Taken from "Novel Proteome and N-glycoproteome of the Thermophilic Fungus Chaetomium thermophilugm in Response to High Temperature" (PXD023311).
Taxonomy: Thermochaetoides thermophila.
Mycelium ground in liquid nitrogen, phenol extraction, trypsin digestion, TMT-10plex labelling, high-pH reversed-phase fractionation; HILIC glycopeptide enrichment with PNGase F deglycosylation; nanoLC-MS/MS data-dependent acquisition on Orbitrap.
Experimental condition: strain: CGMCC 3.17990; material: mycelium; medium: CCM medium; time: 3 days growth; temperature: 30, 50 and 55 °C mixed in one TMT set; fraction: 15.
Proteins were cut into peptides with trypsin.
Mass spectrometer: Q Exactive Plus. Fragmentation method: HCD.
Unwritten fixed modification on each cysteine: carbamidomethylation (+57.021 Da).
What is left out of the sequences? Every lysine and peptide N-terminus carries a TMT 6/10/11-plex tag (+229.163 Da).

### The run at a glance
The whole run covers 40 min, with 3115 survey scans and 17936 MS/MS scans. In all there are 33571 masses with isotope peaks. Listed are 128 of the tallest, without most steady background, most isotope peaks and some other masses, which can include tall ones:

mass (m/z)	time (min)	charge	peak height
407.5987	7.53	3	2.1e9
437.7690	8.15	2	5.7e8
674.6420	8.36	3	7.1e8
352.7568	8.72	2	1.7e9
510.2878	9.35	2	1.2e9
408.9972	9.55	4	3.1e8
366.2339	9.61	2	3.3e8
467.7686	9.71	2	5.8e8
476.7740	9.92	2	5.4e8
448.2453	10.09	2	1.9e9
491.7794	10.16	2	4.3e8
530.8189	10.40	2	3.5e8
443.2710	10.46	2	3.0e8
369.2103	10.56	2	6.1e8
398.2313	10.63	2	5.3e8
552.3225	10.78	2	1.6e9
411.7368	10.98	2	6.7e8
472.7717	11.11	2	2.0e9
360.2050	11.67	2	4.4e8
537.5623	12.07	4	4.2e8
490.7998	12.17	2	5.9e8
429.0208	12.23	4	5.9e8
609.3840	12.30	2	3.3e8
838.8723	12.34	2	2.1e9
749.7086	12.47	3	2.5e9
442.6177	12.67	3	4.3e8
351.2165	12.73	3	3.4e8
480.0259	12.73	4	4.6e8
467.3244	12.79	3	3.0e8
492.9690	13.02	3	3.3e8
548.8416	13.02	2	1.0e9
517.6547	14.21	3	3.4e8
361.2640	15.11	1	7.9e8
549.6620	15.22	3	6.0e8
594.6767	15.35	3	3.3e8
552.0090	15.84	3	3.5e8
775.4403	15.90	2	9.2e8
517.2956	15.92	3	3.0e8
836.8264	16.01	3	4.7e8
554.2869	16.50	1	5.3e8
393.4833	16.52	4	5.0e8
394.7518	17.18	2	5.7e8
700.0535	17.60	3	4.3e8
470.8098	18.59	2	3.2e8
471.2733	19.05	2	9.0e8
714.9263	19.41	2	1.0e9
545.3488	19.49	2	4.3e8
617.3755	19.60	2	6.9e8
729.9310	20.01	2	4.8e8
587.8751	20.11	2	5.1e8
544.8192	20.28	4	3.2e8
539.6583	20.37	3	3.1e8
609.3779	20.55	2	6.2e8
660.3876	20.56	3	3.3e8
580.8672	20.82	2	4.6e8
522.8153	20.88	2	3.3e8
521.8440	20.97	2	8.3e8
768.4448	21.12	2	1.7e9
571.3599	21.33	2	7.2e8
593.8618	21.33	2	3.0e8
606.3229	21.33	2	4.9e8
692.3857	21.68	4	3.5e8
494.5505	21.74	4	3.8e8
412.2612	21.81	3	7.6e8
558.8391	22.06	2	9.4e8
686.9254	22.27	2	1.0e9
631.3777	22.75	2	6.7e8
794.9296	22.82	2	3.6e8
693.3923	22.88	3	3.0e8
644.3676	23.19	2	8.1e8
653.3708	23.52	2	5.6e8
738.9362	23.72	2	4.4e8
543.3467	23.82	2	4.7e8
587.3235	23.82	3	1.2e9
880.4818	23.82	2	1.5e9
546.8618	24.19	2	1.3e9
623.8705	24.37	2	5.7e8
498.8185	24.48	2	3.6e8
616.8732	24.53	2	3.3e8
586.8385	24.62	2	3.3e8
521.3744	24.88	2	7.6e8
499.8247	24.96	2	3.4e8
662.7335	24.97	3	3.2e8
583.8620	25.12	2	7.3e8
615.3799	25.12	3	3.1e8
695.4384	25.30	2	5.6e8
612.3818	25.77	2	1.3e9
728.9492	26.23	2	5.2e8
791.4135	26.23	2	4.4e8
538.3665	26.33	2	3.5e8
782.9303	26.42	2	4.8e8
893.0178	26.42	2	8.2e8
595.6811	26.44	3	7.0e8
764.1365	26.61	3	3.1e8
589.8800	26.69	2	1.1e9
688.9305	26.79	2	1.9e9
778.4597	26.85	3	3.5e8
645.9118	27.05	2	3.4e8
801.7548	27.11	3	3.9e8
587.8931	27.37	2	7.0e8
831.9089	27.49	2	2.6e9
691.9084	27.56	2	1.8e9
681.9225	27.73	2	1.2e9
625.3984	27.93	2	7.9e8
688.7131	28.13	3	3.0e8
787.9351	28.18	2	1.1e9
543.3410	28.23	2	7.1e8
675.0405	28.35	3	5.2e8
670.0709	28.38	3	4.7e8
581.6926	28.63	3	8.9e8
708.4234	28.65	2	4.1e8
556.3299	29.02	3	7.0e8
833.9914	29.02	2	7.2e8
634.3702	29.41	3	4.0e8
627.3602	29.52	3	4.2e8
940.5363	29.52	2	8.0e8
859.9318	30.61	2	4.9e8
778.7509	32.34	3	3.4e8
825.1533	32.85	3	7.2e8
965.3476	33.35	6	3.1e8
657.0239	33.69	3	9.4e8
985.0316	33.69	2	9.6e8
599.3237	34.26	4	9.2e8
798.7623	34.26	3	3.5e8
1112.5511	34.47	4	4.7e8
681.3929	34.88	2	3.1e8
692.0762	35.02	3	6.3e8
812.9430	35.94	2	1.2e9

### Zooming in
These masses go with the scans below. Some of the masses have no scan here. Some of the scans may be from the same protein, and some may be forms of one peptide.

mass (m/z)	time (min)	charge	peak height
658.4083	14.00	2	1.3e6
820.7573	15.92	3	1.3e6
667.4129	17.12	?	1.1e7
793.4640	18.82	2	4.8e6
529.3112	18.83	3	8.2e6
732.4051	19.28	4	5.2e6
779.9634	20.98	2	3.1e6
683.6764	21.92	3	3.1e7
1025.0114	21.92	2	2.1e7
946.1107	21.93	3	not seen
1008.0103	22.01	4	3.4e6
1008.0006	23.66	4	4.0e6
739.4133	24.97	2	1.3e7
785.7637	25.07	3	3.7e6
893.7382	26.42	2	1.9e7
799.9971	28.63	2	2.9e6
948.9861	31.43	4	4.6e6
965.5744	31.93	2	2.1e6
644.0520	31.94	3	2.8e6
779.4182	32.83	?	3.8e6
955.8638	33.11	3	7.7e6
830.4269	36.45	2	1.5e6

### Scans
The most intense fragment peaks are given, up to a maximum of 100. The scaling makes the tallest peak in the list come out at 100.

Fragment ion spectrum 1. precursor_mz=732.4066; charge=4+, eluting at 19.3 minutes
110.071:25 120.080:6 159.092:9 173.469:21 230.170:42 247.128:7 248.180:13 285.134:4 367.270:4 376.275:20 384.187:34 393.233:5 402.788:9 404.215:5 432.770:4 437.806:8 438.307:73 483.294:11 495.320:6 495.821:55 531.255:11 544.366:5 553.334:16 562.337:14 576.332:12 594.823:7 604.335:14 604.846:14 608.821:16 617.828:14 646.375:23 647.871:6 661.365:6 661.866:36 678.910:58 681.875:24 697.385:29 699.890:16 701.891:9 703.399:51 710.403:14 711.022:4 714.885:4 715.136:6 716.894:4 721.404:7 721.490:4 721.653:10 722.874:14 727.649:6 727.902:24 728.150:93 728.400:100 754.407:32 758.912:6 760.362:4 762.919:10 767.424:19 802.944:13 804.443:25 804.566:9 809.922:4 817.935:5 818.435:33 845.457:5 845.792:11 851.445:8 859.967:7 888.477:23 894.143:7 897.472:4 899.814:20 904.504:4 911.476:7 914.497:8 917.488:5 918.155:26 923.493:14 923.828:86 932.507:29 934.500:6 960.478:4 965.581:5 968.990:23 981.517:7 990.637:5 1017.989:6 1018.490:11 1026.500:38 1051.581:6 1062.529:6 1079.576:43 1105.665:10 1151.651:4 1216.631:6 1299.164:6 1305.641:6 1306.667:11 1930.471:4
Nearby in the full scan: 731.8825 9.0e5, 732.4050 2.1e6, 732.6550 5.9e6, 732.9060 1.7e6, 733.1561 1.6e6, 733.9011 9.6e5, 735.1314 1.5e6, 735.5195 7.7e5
Fragment assignments: [(376.28, "y1 +K"), (367.27, "y2++ +K"), (804.57, "y3 +A"), (402.79, "y3++"), (438.31, "y4++ +A"), (990.64, "y5 +D"), (495.82, "y5++"), (1105.67, "y6 +D"), (553.33, "y6++"), (646.38, "y7++ +W"), (710.40, "y8++ +Q"), (767.42, "y9++ +N"), (802.94, "y10++ +A"), (859.97, "y11++ +N"), (888.48, "y12++ +G"), (981.52, "y13++ +W"), (845.46, "y17+++"), (393.23, "b1 +Y"), (432.77, "b4++ +KGG"), (965.58, "b5 +T"), (483.29, "b5++"), (1151.65, "b6 +W"), (576.33, "b6++"), (604.85, "b7++ +G"), (661.87, "b8++ +N"), (697.39, "b9++ +A"), (754.41, "b10++ +N"), (818.44, "b11++ +Q"), (911.48, "b12++ +W"), (968.99, "b13++ +D"), (1026.50, "b14++ +D"), (701.89, "y8-NH3++"), (758.91, "y9-NH3++"), (851.45, "y11-NH3++"), (809.92, "b11-NH3++"), (960.48, "b13-NH3++"), (1017.99, "b14-NH3++"), (727.90, "precursor-H2O++++"), (728.15, "precursor-NH3++++"), (159.09, "W immonium"), (230.17, "intact tag"), (728.40, "precursor-NH3++++ isotope"), (845.79, "y17+++ isotope"), (1018.49, "b14-NH3++ isotope")]
Top candidate: YKGGTWGNANQWDDAAKK - secure
From: N-acetylmuramoyl-L-alanine amidase (CTHT_0004320, G0RZV3, Chaetomium thermophilum)

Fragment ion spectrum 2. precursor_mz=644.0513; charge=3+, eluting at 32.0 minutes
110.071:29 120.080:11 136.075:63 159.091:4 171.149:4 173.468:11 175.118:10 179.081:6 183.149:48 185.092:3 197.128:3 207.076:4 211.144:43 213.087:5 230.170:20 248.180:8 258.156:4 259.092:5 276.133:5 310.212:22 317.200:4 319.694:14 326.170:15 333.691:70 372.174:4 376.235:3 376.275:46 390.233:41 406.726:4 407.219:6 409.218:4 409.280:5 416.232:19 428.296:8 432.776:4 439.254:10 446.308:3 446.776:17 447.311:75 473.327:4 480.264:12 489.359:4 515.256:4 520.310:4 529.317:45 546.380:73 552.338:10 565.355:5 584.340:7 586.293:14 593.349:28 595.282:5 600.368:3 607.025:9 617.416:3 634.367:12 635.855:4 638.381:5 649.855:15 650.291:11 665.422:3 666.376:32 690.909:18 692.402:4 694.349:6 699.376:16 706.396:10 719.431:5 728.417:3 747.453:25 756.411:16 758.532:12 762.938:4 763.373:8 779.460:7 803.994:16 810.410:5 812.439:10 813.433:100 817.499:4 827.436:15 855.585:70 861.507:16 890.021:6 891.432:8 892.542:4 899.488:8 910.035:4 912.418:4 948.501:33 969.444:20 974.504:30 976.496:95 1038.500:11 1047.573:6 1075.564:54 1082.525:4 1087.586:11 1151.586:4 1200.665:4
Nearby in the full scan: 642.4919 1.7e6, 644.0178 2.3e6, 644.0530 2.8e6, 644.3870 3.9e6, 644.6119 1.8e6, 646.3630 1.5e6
Fragment assignments: [(376.28, "y1 +K"), (447.31, "y2 +A"), (546.38, "y3 +V"), (758.53, "y5 +IV"), (855.59, "y6 +P"), (428.30, "y6++"), (317.20, "b1 +S"), (480.26, "b2 +Y"), (593.35, "b3 +I"), (756.41, "b4 +Y"), (813.43, "b5 +G"), (976.50, "b6 +Y"), (1075.56, "b7 +V"), (565.36, "a3"), (728.42, "a4"), (948.50, "a6"), (1047.57, "a7"), (638.38, "precursor-NH3+++"), (183.15, "internal PI-CO"), (197.13, "internal VP"), (211.14, "internal PI"), (310.21, "internal VPI"), (409.28, "internal VPIV"), (136.08, "Y immonium"), (230.17, "intact tag")]
Top candidate: SYIYGYVPIVVAK - secure
From: Putative GTPase-activating protein (CTHT_0070910, G0SFI1, Chaetomium thermophilum)

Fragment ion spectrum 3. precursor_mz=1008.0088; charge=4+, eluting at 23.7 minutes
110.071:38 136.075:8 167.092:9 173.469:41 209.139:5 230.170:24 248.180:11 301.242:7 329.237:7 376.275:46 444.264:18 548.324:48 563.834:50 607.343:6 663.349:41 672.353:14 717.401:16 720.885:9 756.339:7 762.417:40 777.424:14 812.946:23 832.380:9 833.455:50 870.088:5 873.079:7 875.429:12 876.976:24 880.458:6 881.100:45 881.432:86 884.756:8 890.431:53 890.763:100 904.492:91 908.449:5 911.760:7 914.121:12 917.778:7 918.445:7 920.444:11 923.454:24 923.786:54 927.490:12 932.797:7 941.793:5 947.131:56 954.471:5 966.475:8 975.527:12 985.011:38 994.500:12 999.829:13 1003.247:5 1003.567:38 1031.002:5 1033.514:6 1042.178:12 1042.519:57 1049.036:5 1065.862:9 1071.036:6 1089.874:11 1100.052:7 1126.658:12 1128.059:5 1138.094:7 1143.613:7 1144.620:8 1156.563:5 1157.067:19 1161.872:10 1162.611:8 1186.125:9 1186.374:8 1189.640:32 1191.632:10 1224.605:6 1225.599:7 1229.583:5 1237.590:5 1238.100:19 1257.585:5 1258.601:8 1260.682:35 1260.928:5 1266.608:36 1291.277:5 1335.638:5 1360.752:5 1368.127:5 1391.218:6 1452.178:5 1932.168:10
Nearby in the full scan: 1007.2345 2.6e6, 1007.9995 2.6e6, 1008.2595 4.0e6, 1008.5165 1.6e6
Fragment assignments: [(376.28, "y1 +K"), (548.32, "y3 +GD"), (663.35, "y4 +N[+0.9840]"), (762.42, "y5 +V"), (833.46, "y6 +A"), (904.49, "y7 +A"), (1003.57, "y8 +V"), (1189.64, "y9 +W"), (1260.68, "y10 +A"), (329.24, "b1 +V"), (444.26, "b2 +D"), (672.35, "b4 +NN"), (1126.66, "b6 +PK"), (563.83, "b6++"), (720.89, "b9++ +PGC"), (777.42, "b10++ +I"), (812.95, "b11++ +A"), (876.98, "b12++ +Q"), (927.49, "b13++ +T"), (985.01, "b14++ +D"), (1033.51, "b15-NH3++"), (301.24, "a1"), (1003.25, "precursor-NH3++++"), (110.07, "H immonium"), (136.08, "Y immonium"), (230.17, "intact tag")]
Top candidate: VDNNPKPGCIAQTDNGGGGYGHVAWVAAVN[+0.9840]GDK at M+2 - probable
From: N-acetylmuramoyl-L-alanine amidase (CTHT_0004320, G0RZV3, Chaetomium thermophilum)

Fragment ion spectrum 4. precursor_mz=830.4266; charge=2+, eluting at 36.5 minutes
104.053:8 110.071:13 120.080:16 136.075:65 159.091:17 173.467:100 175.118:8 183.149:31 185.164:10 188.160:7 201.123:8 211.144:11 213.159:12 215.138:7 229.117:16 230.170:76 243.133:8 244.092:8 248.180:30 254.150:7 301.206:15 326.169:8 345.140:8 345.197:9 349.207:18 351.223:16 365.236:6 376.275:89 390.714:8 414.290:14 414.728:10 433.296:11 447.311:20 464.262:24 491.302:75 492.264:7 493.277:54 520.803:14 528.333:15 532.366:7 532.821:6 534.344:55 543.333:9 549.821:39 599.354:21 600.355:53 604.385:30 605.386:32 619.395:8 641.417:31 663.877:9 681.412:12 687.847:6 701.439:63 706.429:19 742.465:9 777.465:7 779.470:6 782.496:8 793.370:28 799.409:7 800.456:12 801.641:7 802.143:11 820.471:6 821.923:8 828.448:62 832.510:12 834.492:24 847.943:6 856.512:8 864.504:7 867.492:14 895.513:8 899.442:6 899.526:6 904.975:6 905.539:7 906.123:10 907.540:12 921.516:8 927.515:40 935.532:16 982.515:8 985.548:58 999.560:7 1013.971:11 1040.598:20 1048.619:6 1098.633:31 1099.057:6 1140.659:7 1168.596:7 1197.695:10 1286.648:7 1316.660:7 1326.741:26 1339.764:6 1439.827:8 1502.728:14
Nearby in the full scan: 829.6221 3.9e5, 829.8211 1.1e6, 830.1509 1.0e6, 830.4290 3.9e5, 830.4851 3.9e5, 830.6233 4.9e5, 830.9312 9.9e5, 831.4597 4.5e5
Fragment assignments: [(376.28, "y1 +K"), (433.30, "y2 +G"), (534.34, "y3 +T"), (681.41, "y4 +F"), (867.49, "y5 +W"), (982.52, "y6 +D"), (1168.60, "y7 +W"), (345.20, "b1 +D"), (492.26, "b2 +F"), (793.37, "b4 +WD"), (821.92, "precursor-NH3++"), (120.08, "F immonium"), (159.09, "W immonium"), (230.17, "intact tag")]
Top candidate: DFWDWFTGK - probable
From: Ectonucleotide pyrophosphatase/phosphodiesterase-like protein (CTHT_0014500, G0S1R1, Chaetomium thermophilum)

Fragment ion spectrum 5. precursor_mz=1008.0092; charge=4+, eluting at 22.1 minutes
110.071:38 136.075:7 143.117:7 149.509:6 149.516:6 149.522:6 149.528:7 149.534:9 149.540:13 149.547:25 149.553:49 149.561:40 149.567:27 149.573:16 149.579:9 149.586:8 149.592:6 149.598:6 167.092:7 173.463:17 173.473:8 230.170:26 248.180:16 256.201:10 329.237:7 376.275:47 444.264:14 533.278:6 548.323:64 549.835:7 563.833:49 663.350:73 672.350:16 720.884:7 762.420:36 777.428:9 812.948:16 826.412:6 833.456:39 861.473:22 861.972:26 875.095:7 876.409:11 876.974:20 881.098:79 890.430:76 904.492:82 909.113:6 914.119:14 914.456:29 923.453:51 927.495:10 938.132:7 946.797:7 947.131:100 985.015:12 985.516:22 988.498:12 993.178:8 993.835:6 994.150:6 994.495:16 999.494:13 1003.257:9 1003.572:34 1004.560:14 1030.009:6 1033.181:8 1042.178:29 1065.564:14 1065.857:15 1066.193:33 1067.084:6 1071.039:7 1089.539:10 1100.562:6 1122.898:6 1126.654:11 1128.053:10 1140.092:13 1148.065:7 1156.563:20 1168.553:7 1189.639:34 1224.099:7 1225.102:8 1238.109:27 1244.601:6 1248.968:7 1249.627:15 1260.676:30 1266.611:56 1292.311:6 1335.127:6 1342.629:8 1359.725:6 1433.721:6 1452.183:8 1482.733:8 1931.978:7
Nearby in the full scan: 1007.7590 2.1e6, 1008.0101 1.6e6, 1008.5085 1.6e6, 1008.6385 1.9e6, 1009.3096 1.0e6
Fragment assignments: [(376.28, "y1 +K"), (548.32, "y3 +GD"), (663.35, "y4 +N[+0.9840]"), (762.42, "y5 +V"), (833.46, "y6 +A"), (904.49, "y7 +A"), (1003.57, "y8 +V"), (1189.64, "y9 +W"), (1260.68, "y10 +A"), (1030.01, "y19++"), (329.24, "b1 +V"), (444.26, "b2 +D"), (672.35, "b4 +NN"), (1126.65, "b6 +PK"), (563.83, "b6++"), (720.88, "b9++ +PGC"), (777.43, "b10++ +I"), (812.95, "b11++ +A"), (876.97, "b12++ +Q"), (927.50, "b13++ +T"), (985.02, "b14++ +D"), (946.80, "b24+++"), (1003.26, "precursor-NH3++++"), (110.07, "H immonium"), (136.08, "Y immonium"), (230.17, "intact tag"), (947.13, "b24+++ isotope"), (985.52, "b14++ isotope")]
Top candidate: VDNNPKPGCIAQTDNGGGGYGHVAWVAAVN[+0.9840]GDK at M+2 - probable
From: N-acetylmuramoyl-L-alanine amidase (CTHT_0004320, G0RZV3, Chaetomium thermophilum)

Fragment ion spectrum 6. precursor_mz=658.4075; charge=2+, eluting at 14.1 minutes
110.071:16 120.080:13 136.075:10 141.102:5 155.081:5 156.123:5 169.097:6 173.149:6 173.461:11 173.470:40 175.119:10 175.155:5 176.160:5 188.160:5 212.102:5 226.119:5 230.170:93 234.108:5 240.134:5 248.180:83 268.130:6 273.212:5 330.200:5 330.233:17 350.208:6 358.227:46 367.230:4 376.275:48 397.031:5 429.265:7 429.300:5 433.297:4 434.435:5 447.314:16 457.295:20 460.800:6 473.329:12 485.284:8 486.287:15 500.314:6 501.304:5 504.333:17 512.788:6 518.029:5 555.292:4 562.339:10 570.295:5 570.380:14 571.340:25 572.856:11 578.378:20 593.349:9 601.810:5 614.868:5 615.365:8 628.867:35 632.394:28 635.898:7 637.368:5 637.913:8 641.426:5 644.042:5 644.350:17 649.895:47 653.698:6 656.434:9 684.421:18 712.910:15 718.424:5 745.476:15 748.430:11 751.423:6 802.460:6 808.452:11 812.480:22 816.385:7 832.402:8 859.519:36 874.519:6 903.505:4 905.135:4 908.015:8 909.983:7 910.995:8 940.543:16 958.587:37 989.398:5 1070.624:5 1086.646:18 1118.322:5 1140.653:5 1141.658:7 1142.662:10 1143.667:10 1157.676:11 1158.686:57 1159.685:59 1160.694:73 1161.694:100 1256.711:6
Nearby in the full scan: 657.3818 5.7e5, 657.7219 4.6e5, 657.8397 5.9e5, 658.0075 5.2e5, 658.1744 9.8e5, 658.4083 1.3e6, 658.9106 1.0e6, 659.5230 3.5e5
Fragment assignments: [(376.28, "y1 +K"), (504.33, "y2 +Q"), (632.39, "y3 +Q"), (745.48, "y4 +L"), (859.52, "y5 +N"), (958.59, "y6 +V"), (358.23, "b1 +Q"), (457.30, "b2 +V"), (571.34, "b3 +N"), (684.42, "b4 +L"), (812.48, "b5 +Q"), (940.54, "b6 +Q"), (615.37, "y3-NH3"), (330.23, "a1"), (429.30, "a2"), (649.90, "precursor-NH3++"), (230.17, "intact tag")]
Top candidate: QVNLQQK - secure
From: non-specific serine/threonine protein kinase (CTHT_0055820, G0SC39, Chaetomium thermophilum)

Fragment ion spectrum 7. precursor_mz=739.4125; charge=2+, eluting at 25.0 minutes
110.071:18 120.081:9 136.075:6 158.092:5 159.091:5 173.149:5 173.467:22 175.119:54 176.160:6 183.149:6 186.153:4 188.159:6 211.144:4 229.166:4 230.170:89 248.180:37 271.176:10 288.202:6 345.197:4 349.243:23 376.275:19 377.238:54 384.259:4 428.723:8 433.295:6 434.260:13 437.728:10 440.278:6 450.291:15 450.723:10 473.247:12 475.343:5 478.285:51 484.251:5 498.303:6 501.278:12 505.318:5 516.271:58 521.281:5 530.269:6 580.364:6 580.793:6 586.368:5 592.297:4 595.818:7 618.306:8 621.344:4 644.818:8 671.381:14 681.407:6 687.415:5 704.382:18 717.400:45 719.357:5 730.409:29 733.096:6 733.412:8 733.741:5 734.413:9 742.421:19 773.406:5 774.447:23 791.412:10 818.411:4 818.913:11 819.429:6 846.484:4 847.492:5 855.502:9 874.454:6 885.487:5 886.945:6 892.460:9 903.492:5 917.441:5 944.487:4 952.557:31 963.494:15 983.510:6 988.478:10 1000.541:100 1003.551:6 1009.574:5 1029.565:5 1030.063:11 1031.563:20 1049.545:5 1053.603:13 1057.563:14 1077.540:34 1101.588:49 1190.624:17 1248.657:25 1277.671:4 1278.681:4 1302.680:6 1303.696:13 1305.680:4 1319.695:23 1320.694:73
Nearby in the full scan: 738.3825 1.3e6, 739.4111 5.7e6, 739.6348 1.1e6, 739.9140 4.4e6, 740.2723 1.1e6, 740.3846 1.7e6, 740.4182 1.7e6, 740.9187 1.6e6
Fragment assignments: [(175.12, "y1 +R"), (288.20, "y2 +L"), (586.37, "y5 +ANL"), (687.42, "y6 +T"), (774.45, "y7 +S"), (903.49, "y8 +E"), (1000.54, "y9 +P"), (1101.59, "y10 +T"), (377.24, "b1 +F"), (478.29, "b2 +T"), (704.38, "b4 +PE"), (791.41, "b5 +S"), (892.46, "b6 +T"), (963.49, "b7 +A"), (1077.54, "b8 +N"), (1190.62, "b9 +L"), (1303.70, "b10 +L"), (158.09, "y1-NH3"), (271.18, "y2-NH3"), (384.26, "y3-NH3"), (498.30, "y4-NH3"), (983.51, "y9-NH3"), (773.41, "b5-H2O"), (874.45, "b6-H2O"), (349.24, "a1"), (450.29, "a2"), (1049.55, "a8"), (730.41, "precursor-H2O++"), (120.08, "F immonium"), (230.17, "intact tag")]
Top candidate: FTPESTANLLR - secure
From: RNA splicing factor (Pad-1)-like protein (CTHT_0006960, G0RYJ9, Chaetomium thermophilum)

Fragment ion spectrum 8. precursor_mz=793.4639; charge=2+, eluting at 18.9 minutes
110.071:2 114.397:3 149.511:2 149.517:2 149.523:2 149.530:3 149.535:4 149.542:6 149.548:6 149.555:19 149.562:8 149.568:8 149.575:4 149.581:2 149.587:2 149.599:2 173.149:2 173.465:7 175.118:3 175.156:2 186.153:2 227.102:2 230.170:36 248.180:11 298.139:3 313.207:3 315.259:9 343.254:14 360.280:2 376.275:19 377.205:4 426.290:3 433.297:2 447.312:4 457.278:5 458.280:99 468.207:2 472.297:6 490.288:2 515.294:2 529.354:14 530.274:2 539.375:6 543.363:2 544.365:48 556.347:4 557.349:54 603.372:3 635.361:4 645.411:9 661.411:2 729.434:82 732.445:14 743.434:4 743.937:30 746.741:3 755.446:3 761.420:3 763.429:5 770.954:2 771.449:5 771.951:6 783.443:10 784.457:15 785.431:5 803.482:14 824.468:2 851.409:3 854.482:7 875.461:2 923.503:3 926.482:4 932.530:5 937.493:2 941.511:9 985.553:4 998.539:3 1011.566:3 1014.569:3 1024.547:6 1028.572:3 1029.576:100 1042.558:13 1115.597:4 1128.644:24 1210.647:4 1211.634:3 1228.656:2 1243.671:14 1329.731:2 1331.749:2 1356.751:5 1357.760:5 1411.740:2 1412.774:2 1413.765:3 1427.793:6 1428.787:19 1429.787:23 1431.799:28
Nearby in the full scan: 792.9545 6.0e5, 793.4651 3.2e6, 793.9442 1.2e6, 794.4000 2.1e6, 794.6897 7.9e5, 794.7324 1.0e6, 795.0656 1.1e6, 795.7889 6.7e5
Fragment assignments: [(376.28, "y1 +K"), (447.31, "y2 +A"), (544.37, "y3 +P"), (645.41, "y4 +T"), (732.45, "y5 +S"), (803.48, "y6 +A"), (932.53, "y7 +E"), (1029.58, "y8 +P"), (515.29, "y8++"), (1128.64, "y9 +V"), (1243.67, "y10 +D"), (343.25, "b1 +L"), (458.28, "b2 +D"), (557.35, "b3 +V"), (783.44, "b5 +PE"), (854.48, "b6 +A"), (941.51, "b7 +S"), (1042.56, "b8 +T"), (1210.65, "b10 +PA"), (1011.57, "y8-H2O"), (923.50, "b7-H2O"), (1024.55, "b8-H2O"), (315.26, "a1"), (529.35, "a3"), (755.45, "a5"), (1014.57, "a8"), (784.46, "precursor-H2O++"), (227.10, "internal PE"), (298.14, "internal PEA"), (230.17, "intact tag")]
Top candidate: LDVPEASTPAK - secure
From: Putative GTPase-activating protein (CTHT_0070910, G0SFI1, Chaetomium thermophilum)

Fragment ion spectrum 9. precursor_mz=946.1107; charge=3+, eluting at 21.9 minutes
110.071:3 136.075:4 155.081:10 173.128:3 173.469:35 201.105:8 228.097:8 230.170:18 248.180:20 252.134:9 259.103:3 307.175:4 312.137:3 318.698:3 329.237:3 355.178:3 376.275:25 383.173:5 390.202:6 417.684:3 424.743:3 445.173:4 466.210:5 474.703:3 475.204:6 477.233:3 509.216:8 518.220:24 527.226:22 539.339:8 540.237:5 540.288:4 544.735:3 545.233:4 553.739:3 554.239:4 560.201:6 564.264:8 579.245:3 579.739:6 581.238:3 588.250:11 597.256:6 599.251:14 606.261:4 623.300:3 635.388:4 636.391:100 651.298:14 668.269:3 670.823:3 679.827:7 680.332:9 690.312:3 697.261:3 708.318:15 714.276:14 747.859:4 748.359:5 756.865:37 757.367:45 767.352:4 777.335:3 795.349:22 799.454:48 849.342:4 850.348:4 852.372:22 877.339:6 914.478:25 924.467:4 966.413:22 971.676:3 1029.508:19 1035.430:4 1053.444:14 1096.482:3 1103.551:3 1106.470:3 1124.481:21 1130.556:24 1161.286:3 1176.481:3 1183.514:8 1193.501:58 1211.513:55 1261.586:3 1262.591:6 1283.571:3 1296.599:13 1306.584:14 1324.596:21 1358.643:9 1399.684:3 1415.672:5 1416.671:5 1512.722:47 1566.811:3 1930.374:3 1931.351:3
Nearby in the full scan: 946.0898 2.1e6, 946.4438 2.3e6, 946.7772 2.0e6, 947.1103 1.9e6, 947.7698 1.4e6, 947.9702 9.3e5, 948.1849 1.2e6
Fragment assignments: [(376.28, "y1 +K"), (539.34, "y2 +Y"), (636.39, "y3 +P"), (318.70, "y3++"), (799.45, "y4 +Y"), (914.48, "y5 +D"), (1029.51, "y6 +D"), (1130.56, "y7 +T"), (1261.59, "y8 +M"), (1358.64, "y9 +P"), (679.83, "y9++"), (1415.67, "y10 +G"), (1512.72, "y11 +P"), (756.87, "y11++"), (390.20, "b1 +C"), (477.23, "b2 +S"), (564.26, "b3 +S"), (651.30, "b4 +S"), (708.32, "b5 +G"), (795.35, "b6 +S"), (852.37, "b7 +G"), (966.41, "b8 +N"), (1053.44, "b9 +S"), (1124.48, "b10 +A"), (1211.51, "b11 +S"), (1324.60, "b12 +I"), (670.82, "y9-H2O++"), (747.86, "y11-H2O++"), (690.31, "b5-H2O"), (777.34, "b6-H2O"), (1035.43, "b9-H2O"), (1106.47, "b10-H2O"), (1193.50, "b11-H2O"), (1306.58, "b12-H2O"), (623.30, "a4"), (767.35, "a6"), (1096.48, "a10"), (1183.51, "a11"), (1296.60, "a12"), (155.08, "internal PG"), (252.13, "internal PGP"), (259.10, "internal SGN"), (383.17, "internal PGPM"), (445.17, "internal PMTD"), (560.20, "internal PMTDD"), (599.25, "internal PGPMTD"), (136.08, "Y immonium"), (230.17, "intact tag"), (680.33, "y9++ isotope"), (748.36, "y11-H2O++ isotope"), (757.37, "y11++ isotope"), (1416.67, "y10 isotope")]
Top candidate: CSSSGSGNSASIPGPMTDDYPYK - secure
From: N-acetylmuramoyl-L-alanine amidase (CTHT_0004320, G0RZV3, Chaetomium thermophilum)

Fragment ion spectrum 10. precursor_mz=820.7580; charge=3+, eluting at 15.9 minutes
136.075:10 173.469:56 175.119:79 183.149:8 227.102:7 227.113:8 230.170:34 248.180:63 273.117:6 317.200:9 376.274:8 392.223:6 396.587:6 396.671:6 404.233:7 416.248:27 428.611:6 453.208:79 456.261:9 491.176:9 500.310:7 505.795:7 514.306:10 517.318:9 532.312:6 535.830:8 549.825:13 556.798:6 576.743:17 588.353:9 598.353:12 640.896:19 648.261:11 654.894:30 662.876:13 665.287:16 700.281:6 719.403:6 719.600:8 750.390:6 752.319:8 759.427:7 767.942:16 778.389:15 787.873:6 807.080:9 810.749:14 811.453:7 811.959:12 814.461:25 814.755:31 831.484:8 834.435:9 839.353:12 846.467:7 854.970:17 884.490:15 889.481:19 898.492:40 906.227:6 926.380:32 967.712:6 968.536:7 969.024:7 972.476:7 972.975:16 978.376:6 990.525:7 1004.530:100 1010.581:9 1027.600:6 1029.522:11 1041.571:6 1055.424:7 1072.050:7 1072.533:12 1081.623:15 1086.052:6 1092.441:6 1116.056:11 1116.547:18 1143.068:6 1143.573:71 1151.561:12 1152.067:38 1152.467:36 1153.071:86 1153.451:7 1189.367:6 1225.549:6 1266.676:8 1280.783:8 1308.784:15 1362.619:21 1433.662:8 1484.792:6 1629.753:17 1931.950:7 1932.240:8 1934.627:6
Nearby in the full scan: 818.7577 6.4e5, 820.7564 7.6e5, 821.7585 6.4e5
Fragment assignments: [(175.12, "y1 +R"), (453.21, "y3 +YD"), (665.29, "y5 +PD"), (752.32, "y6 +S"), (839.35, "y7 +S"), (926.38, "y8 +S"), (1055.42, "y9 +E"), (1152.47, "y10 +P"), (576.74, "y10++"), (1362.62, "y12 +PL"), (1433.66, "y13 +A"), (1629.75, "y15 +PV"), (972.48, "y18++ +ASR"), (1072.53, "y20++ +SI"), (317.20, "b1 +S"), (404.23, "b2 +S"), (517.32, "b3 +I"), (588.35, "b4 +A"), (831.48, "b6 +SR"), (416.25, "b6++"), (1027.60, "b8 +PV"), (514.31, "b8++"), (549.83, "b9++ +A"), (598.35, "b10++ +P"), (1308.78, "b11 +L"), (654.89, "b11++"), (767.94, "b13++ +PE"), (811.45, "b14++ +S"), (854.97, "b15++ +S"), (898.49, "b16++ +S"), (1004.53, "b18++ +PD"), (1086.05, "b19++ +Y"), (1143.57, "b20++ +D"), (273.12, "y2-NH3"), (648.26, "y5-NH3"), (814.46, "b6-NH3"), (456.26, "b7-NH3++"), (1010.58, "b8-NH3"), (505.80, "b8-NH3++"), (1081.62, "b9-NH3"), (759.43, "b13-NH3++"), (846.47, "b15-NH3++"), (889.48, "b16-H2O++"), (1280.78, "a11"), (814.76, "precursor-H2O+++"), (227.10, "internal PE"), (491.18, "internal PDYD"), (136.08, "Y immonium"), (230.17, "intact tag"), (811.96, "b14++ isotope")]
Top candidate: SSIASRPVAPLPESSSPDYDR - secure
From: non-specific serine/threonine protein kinase (CTHT_0055820, G0SC39, Chaetomium thermophilum)

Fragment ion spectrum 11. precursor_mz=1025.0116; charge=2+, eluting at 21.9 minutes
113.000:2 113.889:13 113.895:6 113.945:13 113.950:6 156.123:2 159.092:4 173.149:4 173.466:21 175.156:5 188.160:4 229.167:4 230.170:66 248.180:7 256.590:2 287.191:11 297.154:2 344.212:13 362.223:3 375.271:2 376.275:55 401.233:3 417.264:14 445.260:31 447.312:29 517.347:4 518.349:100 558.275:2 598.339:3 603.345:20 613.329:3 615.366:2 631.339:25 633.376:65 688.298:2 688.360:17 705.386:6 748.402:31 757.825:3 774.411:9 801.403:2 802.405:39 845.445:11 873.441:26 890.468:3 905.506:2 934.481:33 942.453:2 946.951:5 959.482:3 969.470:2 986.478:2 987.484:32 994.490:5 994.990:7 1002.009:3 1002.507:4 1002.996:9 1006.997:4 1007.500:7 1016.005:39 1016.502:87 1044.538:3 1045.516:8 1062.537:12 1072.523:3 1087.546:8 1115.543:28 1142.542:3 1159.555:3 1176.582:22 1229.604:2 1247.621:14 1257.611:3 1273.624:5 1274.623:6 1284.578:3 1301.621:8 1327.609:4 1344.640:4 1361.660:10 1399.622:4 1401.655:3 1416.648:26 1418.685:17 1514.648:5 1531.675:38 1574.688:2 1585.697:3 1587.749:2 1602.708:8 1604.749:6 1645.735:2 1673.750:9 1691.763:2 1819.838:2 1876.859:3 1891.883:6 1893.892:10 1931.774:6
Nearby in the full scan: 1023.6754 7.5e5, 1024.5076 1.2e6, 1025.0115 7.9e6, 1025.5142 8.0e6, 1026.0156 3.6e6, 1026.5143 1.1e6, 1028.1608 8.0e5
Fragment assignments: [(376.28, "y1 +K"), (447.31, "y2 +A"), (518.35, "y3 +A"), (633.38, "y4 +D"), (748.40, "y5 +D"), (934.48, "y6 +W"), (1062.54, "y7 +Q"), (1176.58, "y8 +N"), (1247.62, "y9 +A"), (1361.66, "y10 +N"), (1418.69, "y11 +G"), (1604.75, "y12 +W"), (287.19, "b1 +G"), (344.21, "b2 +G"), (445.26, "b3 +T"), (631.34, "b4 +W"), (688.36, "b5 +G"), (802.41, "b6 +N"), (873.44, "b7 +A"), (987.48, "b8 +N"), (1115.54, "b9 +Q"), (1301.62, "b10 +W"), (1416.65, "b11 +D"), (1531.68, "b12 +D"), (1602.71, "b13 +A"), (1673.75, "b14 +A"), (615.37, "y4-H2O"), (1044.54, "y7-H2O"), (1045.52, "y7-NH3"), (1159.56, "y8-NH3"), (1229.60, "y9-H2O"), (1344.64, "y10-NH3"), (1401.66, "y11-NH3"), (1587.75, "y12-NH3"), (613.33, "b4-H2O"), (969.47, "b8-H2O"), (1399.62, "b11-NH3"), (1514.65, "b12-NH3"), (1585.70, "b13-NH3"), (417.26, "a3"), (603.35, "a4"), (774.41, "a6"), (845.45, "a7"), (959.48, "a8"), (1087.55, "a9"), (1273.62, "a10"), (1016.01, "precursor-H2O++"), (1016.50, "precursor-NH3++"), (159.09, "W immonium"), (230.17, "intact tag"), (1274.62, "a10 isotope")]
Top candidate: GGTWGNANQWDDAAK - secure
From: N-acetylmuramoyl-L-alanine amidase (CTHT_0004320, G0RZV3, Chaetomium thermophilum)

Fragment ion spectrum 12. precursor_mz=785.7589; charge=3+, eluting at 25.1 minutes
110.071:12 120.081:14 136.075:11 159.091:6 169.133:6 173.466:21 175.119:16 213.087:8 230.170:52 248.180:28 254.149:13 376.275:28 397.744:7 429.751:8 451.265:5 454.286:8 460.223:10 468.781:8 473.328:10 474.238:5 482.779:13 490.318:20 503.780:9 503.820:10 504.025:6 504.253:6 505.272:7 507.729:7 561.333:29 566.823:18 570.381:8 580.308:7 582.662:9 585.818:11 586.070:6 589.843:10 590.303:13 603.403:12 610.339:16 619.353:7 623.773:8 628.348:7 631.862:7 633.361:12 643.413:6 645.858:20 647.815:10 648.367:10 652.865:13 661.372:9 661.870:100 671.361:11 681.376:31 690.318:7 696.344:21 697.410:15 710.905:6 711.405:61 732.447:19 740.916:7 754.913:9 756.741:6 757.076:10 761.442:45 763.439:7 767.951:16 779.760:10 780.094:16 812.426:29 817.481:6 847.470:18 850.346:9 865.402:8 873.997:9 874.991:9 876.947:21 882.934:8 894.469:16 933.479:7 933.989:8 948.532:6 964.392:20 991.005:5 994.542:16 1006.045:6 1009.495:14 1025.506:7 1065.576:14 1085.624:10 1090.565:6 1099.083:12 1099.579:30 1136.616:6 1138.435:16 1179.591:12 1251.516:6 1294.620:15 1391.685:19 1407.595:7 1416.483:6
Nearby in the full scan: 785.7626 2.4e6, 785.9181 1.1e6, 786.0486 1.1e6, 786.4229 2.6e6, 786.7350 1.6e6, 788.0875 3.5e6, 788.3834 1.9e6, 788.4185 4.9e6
Fragment assignments: [(376.28, "y1 +K"), (490.32, "y2 +N"), (603.40, "y3 +I"), (732.45, "y4 +E"), (847.47, "y5 +D"), (994.54, "y6 +F"), (1065.58, "y7 +A"), (1136.62, "y8 +A"), (948.53, "y13++"), (1006.05, "y14++ +D"), (460.22, "b2 +N[+0.9840]D"), (817.48, "b3 +K"), (482.78, "b4++ +F"), (566.82, "b6++ +PA"), (610.34, "b7++ +S"), (645.86, "b8++ +A"), (681.38, "b9++ +A"), (754.91, "b10++ +F"), (812.43, "b11++ +D"), (876.95, "b12++ +E"), (933.48, "b13++ +I"), (779.76, "precursor-H2O+++"), (780.09, "precursor-NH3+++"), (120.08, "F immonium"), (230.17, "intact tag"), (933.99, "b13++ isotope")]
Top candidate: N[+0.9840]DKFPASAAFDEINK - probable
From: Putative lipid transfer protein (CTHT_0052550, G0SDP8, Chaetomium thermophilum)

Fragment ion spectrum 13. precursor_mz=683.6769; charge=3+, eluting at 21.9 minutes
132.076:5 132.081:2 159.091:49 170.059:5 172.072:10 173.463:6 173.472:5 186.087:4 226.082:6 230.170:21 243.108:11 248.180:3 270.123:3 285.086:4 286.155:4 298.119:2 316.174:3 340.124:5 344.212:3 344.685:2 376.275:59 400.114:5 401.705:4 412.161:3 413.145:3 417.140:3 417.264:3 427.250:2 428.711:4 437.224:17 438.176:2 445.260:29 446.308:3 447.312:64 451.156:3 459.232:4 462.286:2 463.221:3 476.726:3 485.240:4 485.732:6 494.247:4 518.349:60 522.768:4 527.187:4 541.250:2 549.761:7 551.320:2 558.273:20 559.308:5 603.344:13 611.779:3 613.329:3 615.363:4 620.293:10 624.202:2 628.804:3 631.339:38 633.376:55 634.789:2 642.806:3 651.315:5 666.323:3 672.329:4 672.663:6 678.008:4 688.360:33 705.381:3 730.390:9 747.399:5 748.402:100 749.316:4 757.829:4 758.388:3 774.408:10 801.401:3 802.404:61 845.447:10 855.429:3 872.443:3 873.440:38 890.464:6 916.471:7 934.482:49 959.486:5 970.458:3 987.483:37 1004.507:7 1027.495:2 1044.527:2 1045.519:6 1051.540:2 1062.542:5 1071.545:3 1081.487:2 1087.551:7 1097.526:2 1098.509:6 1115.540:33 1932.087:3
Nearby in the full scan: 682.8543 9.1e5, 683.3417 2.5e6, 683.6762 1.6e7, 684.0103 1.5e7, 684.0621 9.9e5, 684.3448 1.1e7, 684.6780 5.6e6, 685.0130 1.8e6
The same neutral mass as scan 11, in a different charge state and at about the same time. The peaks in common include that scan's b9, y1, y2, y3, y4, y5, y6 and y7.
Fragment assignments: [(376.28, "y1 +K"), (447.31, "y2 +A"), (518.35, "y3 +A"), (633.38, "y4 +D"), (748.40, "y5 +D"), (934.48, "y6 +W"), (1062.54, "y7 +Q"), (344.21, "b2 +GG"), (445.26, "b3 +T"), (631.34, "b4 +W"), (688.36, "b5 +G"), (802.40, "b6 +N"), (873.44, "b7 +A"), (987.48, "b8 +N"), (1115.54, "b9 +Q"), (615.36, "y4-H2O"), (730.39, "y5-H2O"), (916.47, "y6-H2O"), (459.23, "y6-NH3++"), (1044.53, "y7-H2O"), (1045.52, "y7-NH3"), (522.77, "y7-H2O++"), (672.33, "y10-H2O++"), (427.25, "b3-H2O"), (613.33, "b4-H2O"), (855.43, "b7-H2O"), (970.46, "b8-NH3"), (1097.53, "b9-H2O"), (1098.51, "b9-NH3"), (417.26, "a3"), (603.34, "a4"), (774.41, "a6"), (845.45, "a7"), (959.49, "a8"), (1087.55, "a9"), (678.01, "precursor-NH3+++"), (172.07, "internal GN"), (186.09, "internal NA"), (243.11, "internal NQ"), (417.14, "internal WDD"), (159.09, "W immonium"), (230.17, "intact tag")]
Top candidate: GGTWGNANQWDDAAK - secure
From: N-acetylmuramoyl-L-alanine amidase (CTHT_0004320, G0RZV3, Chaetomium thermophilum)

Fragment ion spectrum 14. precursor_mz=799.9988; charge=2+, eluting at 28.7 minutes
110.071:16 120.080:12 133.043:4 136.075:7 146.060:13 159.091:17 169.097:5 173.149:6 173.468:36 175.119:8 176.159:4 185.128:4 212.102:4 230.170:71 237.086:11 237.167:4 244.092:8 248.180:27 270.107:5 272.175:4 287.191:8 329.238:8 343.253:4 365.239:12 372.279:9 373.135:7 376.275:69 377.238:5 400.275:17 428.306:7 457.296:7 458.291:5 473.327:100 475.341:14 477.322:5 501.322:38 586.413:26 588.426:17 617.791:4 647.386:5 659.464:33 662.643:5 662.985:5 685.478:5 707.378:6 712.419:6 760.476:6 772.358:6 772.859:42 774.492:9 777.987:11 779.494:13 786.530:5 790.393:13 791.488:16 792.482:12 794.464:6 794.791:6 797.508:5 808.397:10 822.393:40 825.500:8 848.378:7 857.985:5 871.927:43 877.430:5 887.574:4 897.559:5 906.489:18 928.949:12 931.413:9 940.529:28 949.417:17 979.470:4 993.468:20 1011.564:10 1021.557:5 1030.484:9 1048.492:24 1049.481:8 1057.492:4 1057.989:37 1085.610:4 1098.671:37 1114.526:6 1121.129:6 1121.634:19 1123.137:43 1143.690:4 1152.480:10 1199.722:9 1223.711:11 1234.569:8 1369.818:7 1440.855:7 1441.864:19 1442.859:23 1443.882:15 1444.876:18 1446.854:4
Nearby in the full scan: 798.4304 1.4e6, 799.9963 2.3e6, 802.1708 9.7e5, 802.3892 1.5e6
Fragment assignments: [(376.28, "y1 +K"), (475.34, "y2 +V"), (588.43, "y3 +L"), (659.46, "y4 +A"), (774.49, "y5 +D"), (887.57, "y6 +L"), (1098.67, "y8 +PN"), (1199.72, "y9 +T"), (287.19, "b1 +G"), (400.28, "b2 +L"), (501.32, "b3 +T"), (712.42, "b5 +PN"), (825.50, "b6 +L"), (940.53, "b7 +D"), (1011.56, "b8 +A"), (1223.71, "b10 +LV"), (372.28, "a2"), (473.33, "a3"), (797.51, "a6"), (791.49, "precursor-NH3++"), (230.17, "intact tag")]
Top candidate: GLTPNLDALVK - secure
From: Ectonucleotide pyrophosphatase/phosphodiesterase-like protein (CTHT_0014500, G0S1R1, Chaetomium thermophilum)

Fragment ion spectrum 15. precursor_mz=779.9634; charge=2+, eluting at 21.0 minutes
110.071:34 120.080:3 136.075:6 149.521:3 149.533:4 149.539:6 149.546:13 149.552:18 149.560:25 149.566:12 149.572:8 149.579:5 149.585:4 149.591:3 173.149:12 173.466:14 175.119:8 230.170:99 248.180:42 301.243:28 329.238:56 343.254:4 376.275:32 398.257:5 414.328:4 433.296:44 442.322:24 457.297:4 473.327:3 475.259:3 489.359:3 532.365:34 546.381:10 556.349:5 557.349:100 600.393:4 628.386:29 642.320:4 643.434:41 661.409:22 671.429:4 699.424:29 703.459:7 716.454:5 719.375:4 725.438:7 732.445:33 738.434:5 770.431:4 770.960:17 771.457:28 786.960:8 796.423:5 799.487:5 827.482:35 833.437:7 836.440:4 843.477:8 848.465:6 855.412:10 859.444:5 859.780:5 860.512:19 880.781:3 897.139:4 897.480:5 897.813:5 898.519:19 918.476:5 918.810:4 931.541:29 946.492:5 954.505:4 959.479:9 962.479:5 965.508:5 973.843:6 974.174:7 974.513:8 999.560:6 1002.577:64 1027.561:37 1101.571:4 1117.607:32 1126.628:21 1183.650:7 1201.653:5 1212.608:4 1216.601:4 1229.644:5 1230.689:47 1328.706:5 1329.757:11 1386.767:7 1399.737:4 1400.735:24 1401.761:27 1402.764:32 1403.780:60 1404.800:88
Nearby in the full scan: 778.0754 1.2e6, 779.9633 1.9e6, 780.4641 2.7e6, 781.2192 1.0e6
Fragment assignments: [(376.28, "y1 +K"), (433.30, "y2 +G"), (532.37, "y3 +V"), (661.41, "y4 +E"), (732.45, "y5 +A"), (931.54, "y7 +AQ"), (1002.58, "y8 +A"), (1117.61, "y9 +D"), (1230.69, "y10 +L"), (329.24, "b1 +V"), (442.32, "b2 +L"), (557.35, "b3 +D"), (628.39, "b4 +A"), (699.42, "b5 +A"), (827.48, "b6 +Q"), (898.52, "b7 +A"), (1027.56, "b8 +E"), (1126.63, "b9 +V"), (1183.65, "b10 +G"), (843.48, "y6-NH3"), (301.24, "a1"), (414.33, "a2"), (600.39, "a4"), (671.43, "a5"), (799.49, "a6"), (999.56, "a8"), (770.96, "precursor-H2O++"), (771.46, "precursor-NH3++"), (230.17, "intact tag")]
Top candidate: VLDAAQAEVGK - secure
From: Thiaminase-2/PQQC domain-containing protein (CTHT_0035710, G0S707, Chaetomium thermophilum)

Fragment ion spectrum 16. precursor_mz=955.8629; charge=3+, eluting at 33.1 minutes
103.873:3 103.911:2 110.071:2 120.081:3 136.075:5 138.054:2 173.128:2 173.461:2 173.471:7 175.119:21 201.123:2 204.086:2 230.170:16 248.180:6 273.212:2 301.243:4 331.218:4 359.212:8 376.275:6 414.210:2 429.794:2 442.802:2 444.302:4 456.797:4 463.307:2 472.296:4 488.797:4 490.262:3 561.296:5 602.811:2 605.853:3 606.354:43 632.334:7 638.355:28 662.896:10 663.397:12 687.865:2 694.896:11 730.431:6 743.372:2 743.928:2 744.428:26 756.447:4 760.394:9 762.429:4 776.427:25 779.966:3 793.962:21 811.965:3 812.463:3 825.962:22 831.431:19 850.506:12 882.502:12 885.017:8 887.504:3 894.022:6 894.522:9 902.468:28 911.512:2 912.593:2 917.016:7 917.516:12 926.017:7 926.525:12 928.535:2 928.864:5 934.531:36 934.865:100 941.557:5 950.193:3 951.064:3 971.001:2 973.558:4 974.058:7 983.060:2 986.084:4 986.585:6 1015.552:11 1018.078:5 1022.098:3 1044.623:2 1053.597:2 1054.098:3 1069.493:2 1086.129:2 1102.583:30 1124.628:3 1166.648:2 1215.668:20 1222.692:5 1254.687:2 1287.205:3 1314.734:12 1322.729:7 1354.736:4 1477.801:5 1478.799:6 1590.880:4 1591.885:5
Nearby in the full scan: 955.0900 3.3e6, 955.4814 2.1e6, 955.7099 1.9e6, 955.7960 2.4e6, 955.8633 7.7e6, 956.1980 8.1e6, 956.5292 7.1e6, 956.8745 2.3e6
Fragment assignments: [(175.12, "y1 +R"), (490.26, "y4 +SLD"), (561.30, "y5 +A"), (632.33, "y6 +A"), (760.39, "y7 +Q"), (831.43, "y8 +A"), (902.47, "y9 +A"), (1015.55, "y10 +L"), (1102.58, "y11 +S"), (1215.67, "y12 +L"), (1314.73, "y13 +V"), (1477.80, "y14 +Y"), (1590.88, "y15 +I"), (359.21, "b1 +E"), (472.30, "b2 +L"), (488.80, "b4++ +M[+15.9949]K"), (638.36, "b7++ +PSD"), (694.90, "b8++ +I"), (776.43, "b9++ +Y"), (825.96, "b10++ +V"), (882.50, "b11++ +L"), (926.02, "b12++ +S"), (1018.08, "b14++ +LA"), (1053.60, "b15++ +A"), (743.37, "y7-NH3"), (912.59, "b4-CH4SO"), (917.02, "b12-H2O++"), (973.56, "b13-H2O++"), (331.22, "a1"), (444.30, "a2"), (934.53, "precursor-CH4SO+++"), (950.19, "precursor-NH3+++"), (173.13, "internal LS-CO"), (201.12, "internal LS"), (136.08, "Y immonium"), (230.17, "intact tag"), (917.52, "b12-H2O++ isotope"), (926.53, "b12++ isotope"), (934.87, "precursor-CH4SO+++ isotope"), (974.06, "b13-H2O++ isotope"), (1054.10, "b15++ isotope"), (1478.80, "y14 isotope"), (1591.89, "y15 isotope")]
Top candidate: ELM[+15.9949]KPSDIYVLSLAAQAASLDR - secure
From: Methylthioribulose-1-phosphate dehydratase (MDE1, G0SDZ8, Chaetomium thermophilum)

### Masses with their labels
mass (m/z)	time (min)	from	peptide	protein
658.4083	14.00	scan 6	QVNLQQK	non-specific serine/threonine protein kinase (G0SC39)
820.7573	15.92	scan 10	SSIASRPVAPLPESSSPDYDR	non-specific serine/threonine protein kinase (G0SC39)
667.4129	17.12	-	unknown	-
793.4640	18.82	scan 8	LDVPEASTPAK	Putative GTPase-activating protein (G0SFI1)
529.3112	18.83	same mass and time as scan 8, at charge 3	LDVPEASTPAK	Putative GTPase-activating protein (G0SFI1)
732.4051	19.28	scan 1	YKGGTWGNANQWDDAAKK	N-acetylmuramoyl-L-alanine amidase (G0RZV3)
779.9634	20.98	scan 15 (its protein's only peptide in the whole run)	VLDAAQAEVGK	Thiaminase-2/PQQC domain-containing protein (G0S707) (rests on one peptide)
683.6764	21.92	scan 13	GGTWGNANQWDDAAK	N-acetylmuramoyl-L-alanine amidase (G0RZV3)
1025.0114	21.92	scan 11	GGTWGNANQWDDAAK	N-acetylmuramoyl-L-alanine amidase (G0RZV3)
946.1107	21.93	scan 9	CSSSGSGNSASIPGPMTDDYPYK	N-acetylmuramoyl-L-alanine amidase (G0RZV3)
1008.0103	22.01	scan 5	VDNNPKPGCIAQTDNGGGGYGHVAWVAAVN[+0.9840]GDK at M+2	N-acetylmuramoyl-L-alanine amidase (G0RZV3)
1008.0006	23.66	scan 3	VDNNPKPGCIAQTDNGGGGYGHVAWVAAVN[+0.9840]GDK at M+2	N-acetylmuramoyl-L-alanine amidase (G0RZV3)
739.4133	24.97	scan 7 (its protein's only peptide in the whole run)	FTPESTANLLR	RNA splicing factor (Pad-1)-like protein (G0RYJ9) (rests on one peptide)
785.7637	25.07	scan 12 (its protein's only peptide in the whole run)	N[+0.9840]DKFPASAAFDEINK	Putative lipid transfer protein (G0SDP8) (rests on one peptide)
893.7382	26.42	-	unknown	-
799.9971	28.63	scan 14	GLTPNLDALVK	Ectonucleotide pyrophosphatase/phosphodiesterase-like protein (G0S1R1)
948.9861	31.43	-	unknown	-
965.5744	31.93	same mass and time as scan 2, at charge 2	SYIYGYVPIVVAK	Putative GTPase-activating protein (G0SFI1)
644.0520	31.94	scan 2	SYIYGYVPIVVAK	Putative GTPase-activating protein (G0SFI1)
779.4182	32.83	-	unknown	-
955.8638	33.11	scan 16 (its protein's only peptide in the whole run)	ELM[+15.9949]KPSDIYVLSLAAQAASLDR	MDE1 (rests on one peptide)
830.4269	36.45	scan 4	DFWDWFTGK	Ectonucleotide pyrophosphatase/phosphodiesterase-like protein (G0S1R1)

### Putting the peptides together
- Scans 1, 3, 5, 9, 11 and 13: 4 peptides of N-acetylmuramoyl-L-alanine amidase (CTHT_0004320, G0RZV3, Chaetomium thermophilum). These scans cover residues 94-116, 152-169 and 174-206 of its 237 residues.
- Scans 2 and 8: 2 peptides of Putative GTPase-activating protein (CTHT_0070910, G0SFI1, Chaetomium thermophilum). These scans cover residues 122-134 and 483-493 of its 896 residues.
- Scans 4 and 14: 2 peptides of Ectonucleotide pyrophosphatase/phosphodiesterase-like protein (CTHT_0014500, G0S1R1, Chaetomium thermophilum). These scans cover residues 278-288 and 756-764 of its 796 residues.
- Scans 6 and 10: 2 peptides of non-specific serine/threonine protein kinase (CTHT_0055820, G0SC39, Chaetomium thermophilum). These scans cover residues 432-452 and 620-626 of its 714 residues.